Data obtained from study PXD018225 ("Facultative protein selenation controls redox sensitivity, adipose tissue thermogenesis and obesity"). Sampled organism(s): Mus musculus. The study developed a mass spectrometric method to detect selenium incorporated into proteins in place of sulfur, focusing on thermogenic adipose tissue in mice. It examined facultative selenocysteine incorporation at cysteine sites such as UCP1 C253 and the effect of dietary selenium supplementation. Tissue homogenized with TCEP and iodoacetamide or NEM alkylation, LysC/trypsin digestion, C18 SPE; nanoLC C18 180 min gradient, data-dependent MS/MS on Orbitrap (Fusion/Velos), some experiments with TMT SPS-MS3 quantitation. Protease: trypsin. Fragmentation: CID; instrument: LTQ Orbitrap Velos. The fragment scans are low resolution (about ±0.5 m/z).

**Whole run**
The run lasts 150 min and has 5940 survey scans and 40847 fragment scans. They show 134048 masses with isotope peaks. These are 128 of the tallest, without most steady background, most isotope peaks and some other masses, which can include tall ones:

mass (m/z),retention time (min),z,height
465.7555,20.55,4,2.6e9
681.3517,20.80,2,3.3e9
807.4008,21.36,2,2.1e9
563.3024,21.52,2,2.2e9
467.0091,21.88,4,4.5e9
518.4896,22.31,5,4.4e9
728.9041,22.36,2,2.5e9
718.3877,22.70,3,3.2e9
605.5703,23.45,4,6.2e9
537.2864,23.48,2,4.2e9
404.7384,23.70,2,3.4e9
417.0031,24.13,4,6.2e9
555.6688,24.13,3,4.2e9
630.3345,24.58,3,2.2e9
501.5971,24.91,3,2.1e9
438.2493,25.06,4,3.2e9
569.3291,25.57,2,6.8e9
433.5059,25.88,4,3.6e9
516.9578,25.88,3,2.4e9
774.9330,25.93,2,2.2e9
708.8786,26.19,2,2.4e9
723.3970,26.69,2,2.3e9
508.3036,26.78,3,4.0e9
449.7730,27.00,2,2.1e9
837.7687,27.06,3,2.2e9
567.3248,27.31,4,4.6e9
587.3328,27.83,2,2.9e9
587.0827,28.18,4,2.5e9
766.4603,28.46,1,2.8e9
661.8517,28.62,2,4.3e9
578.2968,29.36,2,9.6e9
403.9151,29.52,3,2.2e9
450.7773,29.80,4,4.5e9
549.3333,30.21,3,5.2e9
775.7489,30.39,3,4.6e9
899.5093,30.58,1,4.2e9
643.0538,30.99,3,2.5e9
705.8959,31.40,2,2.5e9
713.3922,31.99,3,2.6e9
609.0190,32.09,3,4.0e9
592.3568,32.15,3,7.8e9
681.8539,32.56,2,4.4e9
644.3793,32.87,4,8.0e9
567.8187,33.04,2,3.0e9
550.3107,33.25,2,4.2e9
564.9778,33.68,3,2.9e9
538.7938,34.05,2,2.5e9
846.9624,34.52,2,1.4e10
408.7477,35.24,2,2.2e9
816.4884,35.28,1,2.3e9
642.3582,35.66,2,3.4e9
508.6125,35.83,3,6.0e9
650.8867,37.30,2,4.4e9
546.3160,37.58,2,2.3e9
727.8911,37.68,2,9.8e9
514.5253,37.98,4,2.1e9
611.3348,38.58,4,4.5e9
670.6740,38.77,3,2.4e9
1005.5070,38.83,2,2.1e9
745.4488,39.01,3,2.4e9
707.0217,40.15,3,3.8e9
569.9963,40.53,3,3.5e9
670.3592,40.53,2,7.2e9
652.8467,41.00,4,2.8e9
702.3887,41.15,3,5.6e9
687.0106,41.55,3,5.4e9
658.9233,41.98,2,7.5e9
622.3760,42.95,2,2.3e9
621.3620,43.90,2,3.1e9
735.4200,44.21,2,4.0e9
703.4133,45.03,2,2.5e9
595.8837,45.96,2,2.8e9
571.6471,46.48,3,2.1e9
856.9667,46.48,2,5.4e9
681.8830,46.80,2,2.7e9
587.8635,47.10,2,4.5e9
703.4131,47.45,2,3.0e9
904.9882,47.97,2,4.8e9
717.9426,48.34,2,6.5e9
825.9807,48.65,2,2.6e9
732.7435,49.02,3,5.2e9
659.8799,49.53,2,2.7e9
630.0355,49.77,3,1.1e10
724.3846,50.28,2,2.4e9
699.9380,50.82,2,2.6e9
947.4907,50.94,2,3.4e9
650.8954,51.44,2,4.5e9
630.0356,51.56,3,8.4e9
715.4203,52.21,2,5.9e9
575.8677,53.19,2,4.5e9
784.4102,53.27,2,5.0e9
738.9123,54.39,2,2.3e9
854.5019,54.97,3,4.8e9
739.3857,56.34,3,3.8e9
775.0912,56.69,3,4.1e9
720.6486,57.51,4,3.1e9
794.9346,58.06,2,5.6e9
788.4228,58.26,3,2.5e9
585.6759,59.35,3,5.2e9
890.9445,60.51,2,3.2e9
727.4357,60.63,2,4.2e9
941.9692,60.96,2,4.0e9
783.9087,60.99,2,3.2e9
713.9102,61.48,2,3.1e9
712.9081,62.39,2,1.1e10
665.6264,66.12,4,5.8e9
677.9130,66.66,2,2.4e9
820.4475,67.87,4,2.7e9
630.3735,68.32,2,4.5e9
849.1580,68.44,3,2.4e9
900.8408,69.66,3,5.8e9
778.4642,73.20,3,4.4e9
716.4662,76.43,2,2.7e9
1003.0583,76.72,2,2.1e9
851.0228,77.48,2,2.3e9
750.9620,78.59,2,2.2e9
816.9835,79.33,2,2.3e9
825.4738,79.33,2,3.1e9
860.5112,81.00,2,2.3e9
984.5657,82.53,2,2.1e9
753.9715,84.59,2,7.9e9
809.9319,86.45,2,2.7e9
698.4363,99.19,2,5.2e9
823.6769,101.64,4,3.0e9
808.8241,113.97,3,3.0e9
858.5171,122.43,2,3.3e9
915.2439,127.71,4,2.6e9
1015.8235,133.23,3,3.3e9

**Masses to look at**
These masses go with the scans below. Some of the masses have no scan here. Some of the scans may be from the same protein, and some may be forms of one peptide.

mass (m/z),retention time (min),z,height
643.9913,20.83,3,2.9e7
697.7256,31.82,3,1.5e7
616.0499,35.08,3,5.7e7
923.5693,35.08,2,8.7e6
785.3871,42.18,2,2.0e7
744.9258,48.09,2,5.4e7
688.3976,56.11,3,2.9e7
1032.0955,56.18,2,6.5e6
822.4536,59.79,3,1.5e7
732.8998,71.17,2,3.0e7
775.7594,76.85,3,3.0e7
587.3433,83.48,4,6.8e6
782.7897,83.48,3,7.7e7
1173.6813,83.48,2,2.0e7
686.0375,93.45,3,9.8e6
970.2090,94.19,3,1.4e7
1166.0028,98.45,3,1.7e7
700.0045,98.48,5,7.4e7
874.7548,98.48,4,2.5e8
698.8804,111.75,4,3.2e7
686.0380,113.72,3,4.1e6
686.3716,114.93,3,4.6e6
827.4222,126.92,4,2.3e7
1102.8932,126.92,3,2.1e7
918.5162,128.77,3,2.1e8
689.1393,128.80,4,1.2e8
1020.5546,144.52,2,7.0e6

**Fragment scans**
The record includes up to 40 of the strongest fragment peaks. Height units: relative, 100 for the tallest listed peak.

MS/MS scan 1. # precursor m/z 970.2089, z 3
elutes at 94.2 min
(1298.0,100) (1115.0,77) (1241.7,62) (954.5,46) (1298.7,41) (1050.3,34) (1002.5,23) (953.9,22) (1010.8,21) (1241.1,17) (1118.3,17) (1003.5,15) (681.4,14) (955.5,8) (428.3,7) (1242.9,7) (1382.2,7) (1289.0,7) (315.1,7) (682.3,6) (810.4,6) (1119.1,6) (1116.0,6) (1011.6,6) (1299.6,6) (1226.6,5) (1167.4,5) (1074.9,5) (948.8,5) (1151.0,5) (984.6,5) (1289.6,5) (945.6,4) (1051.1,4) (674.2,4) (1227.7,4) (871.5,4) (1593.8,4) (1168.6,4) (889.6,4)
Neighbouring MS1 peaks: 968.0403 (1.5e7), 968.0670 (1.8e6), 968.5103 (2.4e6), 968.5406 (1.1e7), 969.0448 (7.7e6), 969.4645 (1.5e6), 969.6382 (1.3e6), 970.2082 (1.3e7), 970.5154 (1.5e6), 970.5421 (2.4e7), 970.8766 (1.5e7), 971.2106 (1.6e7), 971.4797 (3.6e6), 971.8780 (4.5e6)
Sequences that fit:
1. ATFLQISQIPQENSAIK[+229.1629]EPGVLPAQ (probable, 90%)
Source protein: 1-acyl-sn-glycerol-3-phosphate acyltransferase beta (Agpat2, Q8K3K7)
Interpreted peaks: {"315.1": "y3+", "428.3": "y4+", "681.4": "y7+", "810.4": "y8+", "953.9": "y16++", "1010.8": "y17++", "1118.3": "y19++", "674.2": "b6+", "889.6": "b8+", "1002.5": "b9+", "1227.7": "b11+", "1050.3": "b17++", "1115.0": "b18++", "1241.1": "b21++", "1298.0": "b22++", "1382.2": "b24++", "984.6": "b9-H2O+", "682.3": "y7+ isotope", "1003.5": "b9+ isotope"}

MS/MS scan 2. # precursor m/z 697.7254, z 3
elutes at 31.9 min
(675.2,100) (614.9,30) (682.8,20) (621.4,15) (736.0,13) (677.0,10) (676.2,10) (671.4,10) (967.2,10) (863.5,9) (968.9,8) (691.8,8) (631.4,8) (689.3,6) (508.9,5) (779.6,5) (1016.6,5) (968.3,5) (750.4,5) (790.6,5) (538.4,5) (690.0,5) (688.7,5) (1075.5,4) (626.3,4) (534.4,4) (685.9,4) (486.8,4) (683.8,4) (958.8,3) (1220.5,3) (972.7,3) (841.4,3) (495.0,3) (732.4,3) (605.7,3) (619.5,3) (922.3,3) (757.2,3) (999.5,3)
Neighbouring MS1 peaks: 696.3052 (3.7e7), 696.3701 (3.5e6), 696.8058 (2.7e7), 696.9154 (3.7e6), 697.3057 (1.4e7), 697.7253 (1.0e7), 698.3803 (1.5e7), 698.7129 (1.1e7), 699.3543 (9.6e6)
Sequences that fit:
1. [+229.1629]-SRTPMITPDLESGTK[+229.1629] (probable, 90%)
Source protein: Plexin-A1 (Plxna1, P70206)
Interpreted peaks: {"534.4": "y3+", "621.4": "y4+", "750.4": "y5+", "863.5": "y6+", "538.4": "y8++", "1016.6": "b7+", "508.9": "b7++", "614.9": "b9++", "736.0": "b11++", "779.6": "b12++", "732.4": "y5-H2O+", "999.5": "b7-NH3+", "671.4": "b4+ or b10++"}

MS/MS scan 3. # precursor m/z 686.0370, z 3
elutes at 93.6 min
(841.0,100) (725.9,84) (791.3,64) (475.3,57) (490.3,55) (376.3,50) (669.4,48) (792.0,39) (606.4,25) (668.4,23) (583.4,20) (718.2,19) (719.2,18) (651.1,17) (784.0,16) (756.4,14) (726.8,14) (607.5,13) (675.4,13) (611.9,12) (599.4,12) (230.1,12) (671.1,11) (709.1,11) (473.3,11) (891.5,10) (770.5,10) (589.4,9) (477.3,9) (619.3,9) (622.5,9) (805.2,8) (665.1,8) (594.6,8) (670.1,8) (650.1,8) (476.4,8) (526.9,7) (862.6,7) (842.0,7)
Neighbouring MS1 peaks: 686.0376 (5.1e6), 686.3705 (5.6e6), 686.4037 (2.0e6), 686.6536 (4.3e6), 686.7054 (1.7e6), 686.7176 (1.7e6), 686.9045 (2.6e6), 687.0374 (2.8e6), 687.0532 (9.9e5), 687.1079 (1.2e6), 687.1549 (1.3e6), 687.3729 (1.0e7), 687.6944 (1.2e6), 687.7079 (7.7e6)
Sequences that fit:
1. [+229.1629]-TAM[+15.9949]SVMADLGDLMVK[+229.1629] (likely, 75%)
2. [+229.1629]-TAMSVM[+15.9949]ADLGDLMVK[+229.1629] (unlikely, 15%)
Source protein: 1-acyl-sn-glycerol-3-phosphate acyltransferase beta (Agpat2, Q8K3K7)
Interpreted peaks, assuming the first: {"376.3": "y1+", "475.3": "y2+", "606.4": "y3+", "891.5": "y6+", "526.9": "b8++", "583.4": "b9++", "611.9": "b10++", "669.4": "b11++", "725.9": "b12++", "791.3": "b13++", "841.0": "b14++", "476.4": "y2+ isotope", "607.5": "y3+ isotope"}

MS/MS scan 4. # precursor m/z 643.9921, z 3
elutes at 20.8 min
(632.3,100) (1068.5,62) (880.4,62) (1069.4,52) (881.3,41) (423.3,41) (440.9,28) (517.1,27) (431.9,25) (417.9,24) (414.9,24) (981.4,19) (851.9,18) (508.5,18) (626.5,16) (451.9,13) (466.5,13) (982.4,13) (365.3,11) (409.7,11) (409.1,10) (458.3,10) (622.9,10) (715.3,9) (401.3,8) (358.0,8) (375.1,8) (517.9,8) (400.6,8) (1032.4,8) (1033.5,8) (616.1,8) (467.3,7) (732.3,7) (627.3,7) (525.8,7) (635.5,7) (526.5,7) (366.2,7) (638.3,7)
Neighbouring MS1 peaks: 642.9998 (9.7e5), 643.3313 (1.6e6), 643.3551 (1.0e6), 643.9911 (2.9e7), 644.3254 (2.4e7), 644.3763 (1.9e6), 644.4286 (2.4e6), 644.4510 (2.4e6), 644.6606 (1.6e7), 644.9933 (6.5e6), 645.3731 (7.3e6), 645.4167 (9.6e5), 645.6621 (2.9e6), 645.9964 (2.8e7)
Sequences that fit:
1. [+229.1629]-NNGYAISTPTSEQYR (probable, 90%)
Source protein: 2-oxoisovalerate dehydrogenase subunit alpha, mitochondrial (Bckdha, P50136)
Interpreted peaks: {"880.4": "y7+", "440.9": "y7++", "981.4": "y8+", "1068.5": "y9+", "458.3": "b2+", "375.1": "b5++", "732.3": "b5-NH3+", "1032.4": "b8-H2O+", "431.9": "y7-H2O++ or b6++", "638.3": "parent-H2O+++", "881.3": "y7+ isotope", "982.4": "y8+ isotope", "1069.4": "y9+ isotope"}

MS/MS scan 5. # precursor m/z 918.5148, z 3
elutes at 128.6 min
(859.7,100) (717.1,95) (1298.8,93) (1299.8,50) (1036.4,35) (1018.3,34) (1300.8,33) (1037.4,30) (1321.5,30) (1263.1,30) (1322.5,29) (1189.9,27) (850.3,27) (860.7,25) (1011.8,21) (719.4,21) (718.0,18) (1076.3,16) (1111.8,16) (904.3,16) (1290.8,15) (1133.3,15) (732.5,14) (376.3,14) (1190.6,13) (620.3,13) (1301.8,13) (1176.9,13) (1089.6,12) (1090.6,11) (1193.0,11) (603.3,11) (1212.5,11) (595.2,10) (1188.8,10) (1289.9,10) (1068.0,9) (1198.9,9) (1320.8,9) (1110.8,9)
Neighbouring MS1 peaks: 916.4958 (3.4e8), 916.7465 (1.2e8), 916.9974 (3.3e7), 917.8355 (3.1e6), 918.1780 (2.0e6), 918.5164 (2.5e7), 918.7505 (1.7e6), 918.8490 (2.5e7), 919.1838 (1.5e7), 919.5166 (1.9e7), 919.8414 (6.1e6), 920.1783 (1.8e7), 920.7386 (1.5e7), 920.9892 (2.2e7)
Sequences that fit:
1. [+229.1629]-TAMSVMADLGDLMVK[+229.1629]ENLK[+229.1629] (confident, 99%)
Source protein: 1-acyl-sn-glycerol-3-phosphate acyltransferase beta (Agpat2, Q8K3K7)
Interpreted peaks: {"376.3": "y1+", "603.3": "y3+", "732.5": "y4+", "1089.6": "y5+", "1188.8": "y6+", "717.1": "y8++", "859.7": "y11++", "1018.3": "y14++", "1176.9": "y17++", "1212.5": "y18++", "620.3": "b4+", "719.4": "b5+", "850.3": "b6+", "1036.4": "b8+", "1321.5": "b11+", "1011.8": "b15++", "1076.3": "b16++", "1133.3": "b17++", "1189.9": "b18++", "1322.5": "b11+ isotope"}

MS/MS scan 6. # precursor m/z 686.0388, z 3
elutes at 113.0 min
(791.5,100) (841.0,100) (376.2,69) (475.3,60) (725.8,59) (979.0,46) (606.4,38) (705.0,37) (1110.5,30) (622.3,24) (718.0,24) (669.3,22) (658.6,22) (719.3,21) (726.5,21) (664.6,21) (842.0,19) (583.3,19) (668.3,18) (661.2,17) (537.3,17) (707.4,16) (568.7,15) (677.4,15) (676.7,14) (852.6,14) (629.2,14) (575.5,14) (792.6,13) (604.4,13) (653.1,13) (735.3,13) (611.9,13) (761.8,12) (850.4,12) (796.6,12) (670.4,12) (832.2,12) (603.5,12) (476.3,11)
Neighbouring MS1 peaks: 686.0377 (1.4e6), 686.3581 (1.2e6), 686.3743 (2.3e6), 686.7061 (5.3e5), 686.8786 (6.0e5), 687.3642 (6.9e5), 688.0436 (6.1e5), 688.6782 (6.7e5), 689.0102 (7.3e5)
Sequences that fit:
1. [+229.1629]-TAM[+15.9949]SVMADLGDLMVK[+229.1629] (likely, 70%)
2. [+229.1629]-TAMSVMADLGDLM[+15.9949]VK[+229.1629] (unlikely, 15%)
3. [+229.1629]-TAMSVM[+15.9949]ADLGDLMVK[+229.1629] (unlikely, 5%)
Source protein: 1-acyl-sn-glycerol-3-phosphate acyltransferase beta (Agpat2, Q8K3K7)
Interpreted peaks, assuming the first: {"376.2": "y1+", "475.3": "y2+", "606.4": "y3+", "719.3": "y4+", "661.2": "y10++", "735.3": "b5+", "583.3": "b9++", "611.9": "b10++", "669.3": "b11++", "725.8": "b12++", "791.5": "b13++", "841.0": "b14++", "707.4": "a5+", "476.3": "y2+ isotope"}

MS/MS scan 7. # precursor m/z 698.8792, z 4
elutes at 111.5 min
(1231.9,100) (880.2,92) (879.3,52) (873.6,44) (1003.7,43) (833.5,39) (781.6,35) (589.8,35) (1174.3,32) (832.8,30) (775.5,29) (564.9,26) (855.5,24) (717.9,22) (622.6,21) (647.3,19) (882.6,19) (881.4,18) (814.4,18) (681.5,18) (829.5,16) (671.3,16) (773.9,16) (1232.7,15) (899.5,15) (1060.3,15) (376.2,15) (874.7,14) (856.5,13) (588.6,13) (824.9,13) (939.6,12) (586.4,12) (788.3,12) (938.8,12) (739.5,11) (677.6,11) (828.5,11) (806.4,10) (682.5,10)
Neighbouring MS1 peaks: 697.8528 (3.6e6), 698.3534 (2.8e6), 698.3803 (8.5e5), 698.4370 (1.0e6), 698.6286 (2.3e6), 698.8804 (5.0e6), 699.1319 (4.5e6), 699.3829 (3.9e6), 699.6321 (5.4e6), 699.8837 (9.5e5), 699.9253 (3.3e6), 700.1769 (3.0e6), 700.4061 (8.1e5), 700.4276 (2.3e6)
Sequences that fit:
1. [+229.1629]-NSSELSVMK[+229.1629]DDVLEILDDRR (probable, 95%)
Source protein: Epidermal growth factor receptor kinase substrate 8 (Eps8, Q08509)
Interpreted peaks: {"564.9": "y9++", "622.6": "y10++", "788.3": "y18+++", "647.3": "b4+", "717.9": "b9++", "775.5": "b10++", "832.8": "b11++", "882.6": "b12++", "1003.7": "b14++", "1060.3": "b15++", "1174.3": "b17++", "1231.9": "b18++", "899.5": "y7-NH3+", "829.5": "b6-H2O+", "873.6": "b19+++ or b12-H2O++"}

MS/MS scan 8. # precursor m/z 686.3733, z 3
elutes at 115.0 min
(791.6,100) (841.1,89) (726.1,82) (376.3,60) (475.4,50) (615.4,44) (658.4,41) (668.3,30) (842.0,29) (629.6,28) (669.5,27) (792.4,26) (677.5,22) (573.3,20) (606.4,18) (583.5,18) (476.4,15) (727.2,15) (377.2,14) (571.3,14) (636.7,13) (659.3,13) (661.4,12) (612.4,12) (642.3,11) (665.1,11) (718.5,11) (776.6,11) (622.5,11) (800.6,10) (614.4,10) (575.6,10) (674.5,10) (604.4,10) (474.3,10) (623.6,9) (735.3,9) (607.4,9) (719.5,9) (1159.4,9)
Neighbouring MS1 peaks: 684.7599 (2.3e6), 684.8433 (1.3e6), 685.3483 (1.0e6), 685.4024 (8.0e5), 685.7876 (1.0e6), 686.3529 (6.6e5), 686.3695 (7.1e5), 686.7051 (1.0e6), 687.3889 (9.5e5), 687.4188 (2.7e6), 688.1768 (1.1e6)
Sequences that fit:
1. [+229.1629]-TAM[+15.9949]SVMADLGDLMVK[+229.1629] via the M+1 peak (probable, 85%)
2. another sequence or form (unlikely, 15%)
Source protein: 1-acyl-sn-glycerol-3-phosphate acyltransferase beta (Agpat2, Q8K3K7)
Interpreted peaks: {"376.3": "y1+", "475.4": "y2+", "606.4": "y3+", "661.4": "y10++", "735.3": "b5+", "583.5": "b9++", "726.1": "b12++", "791.6": "b13++", "841.1": "b14++", "377.2": "y1+ isotope", "476.4": "y2+ isotope", "607.4": "y3+ isotope"}

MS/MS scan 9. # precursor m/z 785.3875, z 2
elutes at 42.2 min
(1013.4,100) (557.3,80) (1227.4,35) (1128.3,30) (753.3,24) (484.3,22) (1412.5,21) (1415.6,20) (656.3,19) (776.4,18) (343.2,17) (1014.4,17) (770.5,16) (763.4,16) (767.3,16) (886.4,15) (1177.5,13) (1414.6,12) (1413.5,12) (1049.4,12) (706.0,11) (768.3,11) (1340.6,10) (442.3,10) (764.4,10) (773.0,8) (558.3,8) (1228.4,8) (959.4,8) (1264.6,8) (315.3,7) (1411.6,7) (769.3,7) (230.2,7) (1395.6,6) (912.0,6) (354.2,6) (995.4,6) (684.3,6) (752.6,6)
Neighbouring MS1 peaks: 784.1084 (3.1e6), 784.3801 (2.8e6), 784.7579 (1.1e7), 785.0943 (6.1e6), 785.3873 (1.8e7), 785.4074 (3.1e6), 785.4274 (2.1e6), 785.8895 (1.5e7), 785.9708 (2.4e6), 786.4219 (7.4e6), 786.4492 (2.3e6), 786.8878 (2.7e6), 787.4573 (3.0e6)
Sequences that fit:
1. [+229.1629]-LVDTC[+125.0477]YQSMR (confident, 99%)
Source protein: 1-acyl-sn-glycerol-3-phosphate acyltransferase beta (Agpat2, Q8K3K7)
Interpreted peaks: {"684.3": "y5+", "1013.4": "y7+", "1128.3": "y8+", "1227.4": "y9+", "343.2": "b1+", "442.3": "b2+", "557.3": "b3+", "886.4": "b5+", "1049.4": "b6+", "1177.5": "b7+", "1264.6": "b8+", "1395.6": "b9+", "995.4": "y7-H2O+", "315.3": "a1+", "776.4": "parent-H2O++", "558.3": "b3+ isotope", "1014.4": "y7+ isotope", "1228.4": "y9+ isotope"}

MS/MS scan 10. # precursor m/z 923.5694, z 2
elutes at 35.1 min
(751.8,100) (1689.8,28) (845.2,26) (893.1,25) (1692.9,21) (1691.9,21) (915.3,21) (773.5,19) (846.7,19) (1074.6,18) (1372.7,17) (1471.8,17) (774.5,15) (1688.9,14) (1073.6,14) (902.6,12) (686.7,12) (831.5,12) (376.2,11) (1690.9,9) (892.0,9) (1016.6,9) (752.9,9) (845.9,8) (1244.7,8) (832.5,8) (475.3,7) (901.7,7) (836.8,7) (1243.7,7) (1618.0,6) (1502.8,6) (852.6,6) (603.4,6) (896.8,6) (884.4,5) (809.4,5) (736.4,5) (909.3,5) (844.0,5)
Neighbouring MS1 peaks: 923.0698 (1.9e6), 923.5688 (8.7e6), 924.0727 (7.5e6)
Sequences that fit:
1. [+229.1629]-DK[+229.1629]ELEGLQVK[+229.1629] (confident, 99%)
Source protein: Alpha-taxilin (Txlna, Q6PAM1)
Interpreted peaks: {"376.2": "y1+", "475.3": "y2+", "603.4": "y3+", "773.5": "y5+", "902.6": "y6+", "751.8": "y9++", "831.5": "b3+", "1073.6": "b5+", "1243.7": "b7+", "832.5": "b3+ isotope"}

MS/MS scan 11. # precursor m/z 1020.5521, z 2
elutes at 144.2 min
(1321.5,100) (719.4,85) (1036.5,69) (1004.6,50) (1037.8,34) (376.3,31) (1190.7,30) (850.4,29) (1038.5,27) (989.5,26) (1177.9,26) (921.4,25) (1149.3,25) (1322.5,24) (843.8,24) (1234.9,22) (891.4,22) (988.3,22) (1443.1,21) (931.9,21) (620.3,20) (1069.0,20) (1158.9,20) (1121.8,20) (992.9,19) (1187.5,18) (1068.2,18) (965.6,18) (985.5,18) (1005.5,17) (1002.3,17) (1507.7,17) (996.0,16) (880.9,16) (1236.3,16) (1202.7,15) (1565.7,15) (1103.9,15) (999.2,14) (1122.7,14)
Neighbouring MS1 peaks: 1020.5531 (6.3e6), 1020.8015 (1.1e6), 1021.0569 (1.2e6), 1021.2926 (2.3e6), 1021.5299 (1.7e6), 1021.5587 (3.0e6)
Compared with scan 5, the neutral mass is about 713.43 Da lighter. Shared peaks include scan 5's b4+, b6+, b8+ and y1+.
Sequences that fit:
1. [+229.1629]-TAMSVMADLGDLMVK[+229.1629] (confident, 99%)
Source protein: 1-acyl-sn-glycerol-3-phosphate acyltransferase beta (Agpat2, Q8K3K7)
Interpreted peaks: {"376.3": "y1+", "719.4": "y4+", "891.4": "y6+", "1004.6": "y7+", "1190.7": "y9+", "1507.7": "y12+", "620.3": "b4+", "850.4": "b6+", "921.4": "b7+", "1036.5": "b8+", "1565.7": "b13+", "1321.5": "y10+ or b11+", "1005.5": "y7+ isotope"}

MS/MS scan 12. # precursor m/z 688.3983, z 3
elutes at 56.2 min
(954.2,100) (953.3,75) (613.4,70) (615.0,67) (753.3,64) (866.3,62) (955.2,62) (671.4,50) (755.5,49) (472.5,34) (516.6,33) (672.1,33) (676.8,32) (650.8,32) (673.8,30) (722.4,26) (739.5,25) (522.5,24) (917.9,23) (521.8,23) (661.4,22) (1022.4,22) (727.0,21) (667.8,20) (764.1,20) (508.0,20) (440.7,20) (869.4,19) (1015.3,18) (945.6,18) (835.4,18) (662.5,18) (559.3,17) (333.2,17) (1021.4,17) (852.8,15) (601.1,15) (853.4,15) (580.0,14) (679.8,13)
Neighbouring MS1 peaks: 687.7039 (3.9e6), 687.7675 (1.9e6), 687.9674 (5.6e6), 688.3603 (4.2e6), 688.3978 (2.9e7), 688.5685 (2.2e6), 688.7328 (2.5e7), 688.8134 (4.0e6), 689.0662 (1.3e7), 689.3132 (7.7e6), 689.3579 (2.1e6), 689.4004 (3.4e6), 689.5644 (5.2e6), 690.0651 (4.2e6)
Sequences that fit:
1. [+229.1629]-ENLK[+229.1629]VWIYPEGTR (confident, 99%)
Source protein: 1-acyl-sn-glycerol-3-phosphate acyltransferase beta (Agpat2, Q8K3K7)
Interpreted peaks: {"333.2": "y3+", "559.3": "y5+", "722.4": "y6+", "835.4": "y7+", "1021.4": "y8+", "739.5": "y10++", "853.4": "y12++", "472.5": "b4++", "521.8": "b5++", "615.0": "b6++", "671.4": "b7++", "753.3": "b8++", "866.3": "b10++"}

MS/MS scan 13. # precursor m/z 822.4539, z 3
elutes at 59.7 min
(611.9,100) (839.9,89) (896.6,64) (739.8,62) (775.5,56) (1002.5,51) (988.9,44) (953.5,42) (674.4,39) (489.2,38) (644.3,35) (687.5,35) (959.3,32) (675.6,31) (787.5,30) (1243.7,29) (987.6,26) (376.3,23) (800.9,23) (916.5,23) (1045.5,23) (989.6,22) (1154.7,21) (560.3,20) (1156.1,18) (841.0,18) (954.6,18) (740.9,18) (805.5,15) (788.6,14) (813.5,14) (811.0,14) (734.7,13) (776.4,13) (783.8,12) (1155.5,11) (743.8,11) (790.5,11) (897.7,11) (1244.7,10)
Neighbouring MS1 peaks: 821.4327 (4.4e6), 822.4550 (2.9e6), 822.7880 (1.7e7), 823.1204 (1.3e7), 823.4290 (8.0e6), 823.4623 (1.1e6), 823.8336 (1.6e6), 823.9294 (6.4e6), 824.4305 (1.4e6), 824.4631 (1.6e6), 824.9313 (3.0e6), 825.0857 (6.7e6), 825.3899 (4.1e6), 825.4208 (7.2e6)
Sequences that fit:
1. [+229.1629]-MK[+229.1629]EEMDGAQAELNALK[+229.1629] (confident, 99%)
Source protein: Tumor susceptibility gene 101 protein (Tsg101, Q61187)
Interpreted peaks: {"376.3": "y1+", "560.3": "y3+", "674.4": "y4+", "787.5": "y5+", "916.5": "y6+", "987.6": "y7+", "1243.7": "y10+", "611.9": "b6++", "739.8": "b9++", "775.5": "b10++", "839.9": "b11++", "896.6": "b12++", "953.5": "b13++", "988.9": "b14++", "1045.5": "b15++", "800.9": "y13-H2O++", "489.2": "y2+ or b4++", "788.6": "y5+ isotope", "1244.7": "y10+ isotope"}

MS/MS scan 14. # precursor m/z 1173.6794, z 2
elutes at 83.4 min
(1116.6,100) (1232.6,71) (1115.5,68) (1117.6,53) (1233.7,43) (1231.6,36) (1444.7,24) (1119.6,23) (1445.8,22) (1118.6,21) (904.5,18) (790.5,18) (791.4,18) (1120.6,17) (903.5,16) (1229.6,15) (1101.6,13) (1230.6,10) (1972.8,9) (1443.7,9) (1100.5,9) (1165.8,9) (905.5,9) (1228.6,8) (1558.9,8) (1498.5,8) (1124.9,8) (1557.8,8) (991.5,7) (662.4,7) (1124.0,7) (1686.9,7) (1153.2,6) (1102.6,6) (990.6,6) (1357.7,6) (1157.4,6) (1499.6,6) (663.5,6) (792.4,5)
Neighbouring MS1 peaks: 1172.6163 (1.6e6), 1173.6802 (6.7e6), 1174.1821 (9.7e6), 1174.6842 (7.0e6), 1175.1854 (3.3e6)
Sequences that fit:
1. [+229.1629]-ATFLQISQIPQENSAIK[+229.1629] (probable, 90%)
Source protein: 1-acyl-sn-glycerol-3-phosphate acyltransferase beta (Agpat2, Q8K3K7)
Interpreted peaks: {"1115.5": "y8+", "1228.6": "y9+", "1443.7": "y11+", "662.4": "b4+", "790.5": "b5+", "903.5": "b6+", "990.6": "b7+", "1118.6": "b8+", "1231.6": "b9+", "1100.5": "b8-H2O+", "1101.6": "b8-NH3+", "1557.8": "a12+", "1102.6": "b8-NH3+ isotope"}

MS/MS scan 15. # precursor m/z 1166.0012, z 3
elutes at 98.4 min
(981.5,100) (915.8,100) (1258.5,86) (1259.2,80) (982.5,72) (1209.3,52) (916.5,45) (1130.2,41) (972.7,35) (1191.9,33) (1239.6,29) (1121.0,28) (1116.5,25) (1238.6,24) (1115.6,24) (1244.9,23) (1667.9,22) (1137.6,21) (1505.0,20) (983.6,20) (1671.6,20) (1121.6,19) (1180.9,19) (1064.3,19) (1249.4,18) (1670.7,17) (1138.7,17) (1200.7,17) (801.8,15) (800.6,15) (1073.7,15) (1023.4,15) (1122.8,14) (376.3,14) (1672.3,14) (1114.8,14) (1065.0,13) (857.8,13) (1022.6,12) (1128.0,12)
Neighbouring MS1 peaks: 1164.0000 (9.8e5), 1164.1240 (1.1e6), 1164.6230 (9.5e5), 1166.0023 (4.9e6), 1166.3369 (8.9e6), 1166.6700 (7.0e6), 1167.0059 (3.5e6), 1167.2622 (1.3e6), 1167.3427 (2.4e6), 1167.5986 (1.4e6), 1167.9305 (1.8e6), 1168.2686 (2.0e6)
Sequences that fit:
1. [+229.1629]-DTQLITVDEK[+229.1629]LDITTLTGVPEEHIK[+229.1629] (probable, 90%)
Source protein: NADH dehydrogenase [ubiquinone] iron-sulfur protein 4, mitochondrial (Ndufs4, Q9CXZ1)
Interpreted peaks: {"376.3": "y1+", "981.5": "y6+", "1137.6": "y8+", "1238.6": "y9+", "1115.6": "b8+", "801.8": "b10++", "857.8": "b11++", "915.8": "b12++", "1022.6": "b14++", "1258.5": "b19++", "1239.6": "y18-H2O++", "1064.3": "b15-H2O++", "982.5": "y6+ isotope", "1138.7": "y8+ isotope"}

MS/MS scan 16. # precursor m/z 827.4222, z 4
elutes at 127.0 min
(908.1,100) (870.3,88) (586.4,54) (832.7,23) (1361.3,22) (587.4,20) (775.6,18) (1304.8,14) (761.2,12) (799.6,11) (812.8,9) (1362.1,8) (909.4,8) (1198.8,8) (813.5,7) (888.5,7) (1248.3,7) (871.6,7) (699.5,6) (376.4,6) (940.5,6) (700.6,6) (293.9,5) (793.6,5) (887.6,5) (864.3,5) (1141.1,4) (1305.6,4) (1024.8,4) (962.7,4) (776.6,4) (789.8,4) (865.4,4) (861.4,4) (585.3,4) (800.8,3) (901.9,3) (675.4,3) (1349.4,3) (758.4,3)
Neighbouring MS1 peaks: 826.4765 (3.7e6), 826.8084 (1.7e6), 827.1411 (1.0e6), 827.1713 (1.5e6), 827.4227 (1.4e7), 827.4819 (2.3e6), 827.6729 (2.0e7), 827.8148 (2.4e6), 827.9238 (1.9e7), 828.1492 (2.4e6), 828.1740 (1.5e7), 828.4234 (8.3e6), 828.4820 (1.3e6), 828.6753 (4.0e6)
Sequences that fit:
1. [+229.1629]-SQDFC[+125.0477]C[+125.0477]EGC[+125.0477]GSAMK[+229.1629]DVLLPLK[+229.1629] (confident, 99%)
Source protein: Ubiquitin-conjugating enzyme E2 J1 (Ube2j1, Q9JJZ4)
Interpreted peaks: {"376.4": "y1+", "586.4": "y3+", "293.9": "y3++", "699.5": "y4+", "812.8": "y5+", "793.6": "y10++", "861.4": "b11++", "962.7": "b13++", "1141.1": "b14++", "1198.8": "b15++", "1248.3": "b16++", "1304.8": "b17++", "1361.3": "b18++", "587.4": "y3+ isotope"}

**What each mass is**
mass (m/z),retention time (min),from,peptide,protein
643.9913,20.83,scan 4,[+229.1629]-NNGYAISTPTSEQYR,Bckdha
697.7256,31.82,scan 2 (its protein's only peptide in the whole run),[+229.1629]-SRTPMITPDLESGTK[+229.1629],Plxna1 (rests on one peptide)
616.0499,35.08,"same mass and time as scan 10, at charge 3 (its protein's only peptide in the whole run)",[+229.1629]-DK[+229.1629]ELEGLQVK[+229.1629],Txlna (rests on one peptide)
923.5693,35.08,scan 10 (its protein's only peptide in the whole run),[+229.1629]-DK[+229.1629]ELEGLQVK[+229.1629],Txlna (rests on one peptide)
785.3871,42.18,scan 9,[+229.1629]-LVDTC[+125.0477]YQSMR,Agpat2
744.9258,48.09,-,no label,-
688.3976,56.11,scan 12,[+229.1629]-ENLK[+229.1629]VWIYPEGTR,Agpat2
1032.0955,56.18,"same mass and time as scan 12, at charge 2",[+229.1629]-ENLK[+229.1629]VWIYPEGTR,Agpat2
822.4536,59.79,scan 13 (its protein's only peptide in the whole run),[+229.1629]-MK[+229.1629]EEMDGAQAELNALK[+229.1629],Tsg101 (rests on one peptide)
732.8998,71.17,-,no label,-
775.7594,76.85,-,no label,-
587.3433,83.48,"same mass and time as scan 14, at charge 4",[+229.1629]-ATFLQISQIPQENSAIK[+229.1629],Agpat2
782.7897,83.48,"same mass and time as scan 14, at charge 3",[+229.1629]-ATFLQISQIPQENSAIK[+229.1629],Agpat2
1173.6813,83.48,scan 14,[+229.1629]-ATFLQISQIPQENSAIK[+229.1629],Agpat2
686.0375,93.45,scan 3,[+229.1629]-TAM[+15.9949]SVMADLGDLMVK[+229.1629] (site uncertain),Agpat2
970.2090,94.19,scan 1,ATFLQISQIPQENSAIK[+229.1629]EPGVLPAQ,Agpat2
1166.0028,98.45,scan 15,[+229.1629]-DTQLITVDEK[+229.1629]LDITTLTGVPEEHIK[+229.1629],Ndufs4
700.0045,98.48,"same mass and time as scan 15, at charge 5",[+229.1629]-DTQLITVDEK[+229.1629]LDITTLTGVPEEHIK[+229.1629],Ndufs4
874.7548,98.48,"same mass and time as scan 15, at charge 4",[+229.1629]-DTQLITVDEK[+229.1629]LDITTLTGVPEEHIK[+229.1629],Ndufs4
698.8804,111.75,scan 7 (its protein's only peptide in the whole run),[+229.1629]-NSSELSVMK[+229.1629]DDVLEILDDRR,Eps8 (rests on one peptide)
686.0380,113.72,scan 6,[+229.1629]-TAM[+15.9949]SVMADLGDLMVK[+229.1629] (site uncertain),Agpat2
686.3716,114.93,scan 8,[+229.1629]-TAM[+15.9949]SVMADLGDLMVK[+229.1629] via the M+1 peak,Agpat2
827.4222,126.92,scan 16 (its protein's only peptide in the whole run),[+229.1629]-SQDFC[+125.0477]C[+125.0477]EGC[+125.0477]GSAMK[+229.1629]DVLLPLK[+229.1629],Ube2j1 (rests on one peptide)
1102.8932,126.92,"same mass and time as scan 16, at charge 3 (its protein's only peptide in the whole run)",[+229.1629]-SQDFC[+125.0477]C[+125.0477]EGC[+125.0477]GSAMK[+229.1629]DVLLPLK[+229.1629],Ube2j1 (rests on one peptide)
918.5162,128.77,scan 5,[+229.1629]-TAMSVMADLGDLMVK[+229.1629]ENLK[+229.1629],Agpat2
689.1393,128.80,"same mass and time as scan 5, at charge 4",[+229.1629]-TAMSVMADLGDLMVK[+229.1629]ENLK[+229.1629],Agpat2
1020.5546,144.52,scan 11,[+229.1629]-TAMSVMADLGDLMVK[+229.1629],Agpat2

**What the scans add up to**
- Scans 1, 3, 5, 6, 8, 9, 11, 12 and 14: 6 peptides of 1-acyl-sn-glycerol-3-phosphate acyltransferase beta (Agpat2, Q8K3K7). These scans cover residues 148-175 and 244-278 of its 278 residues.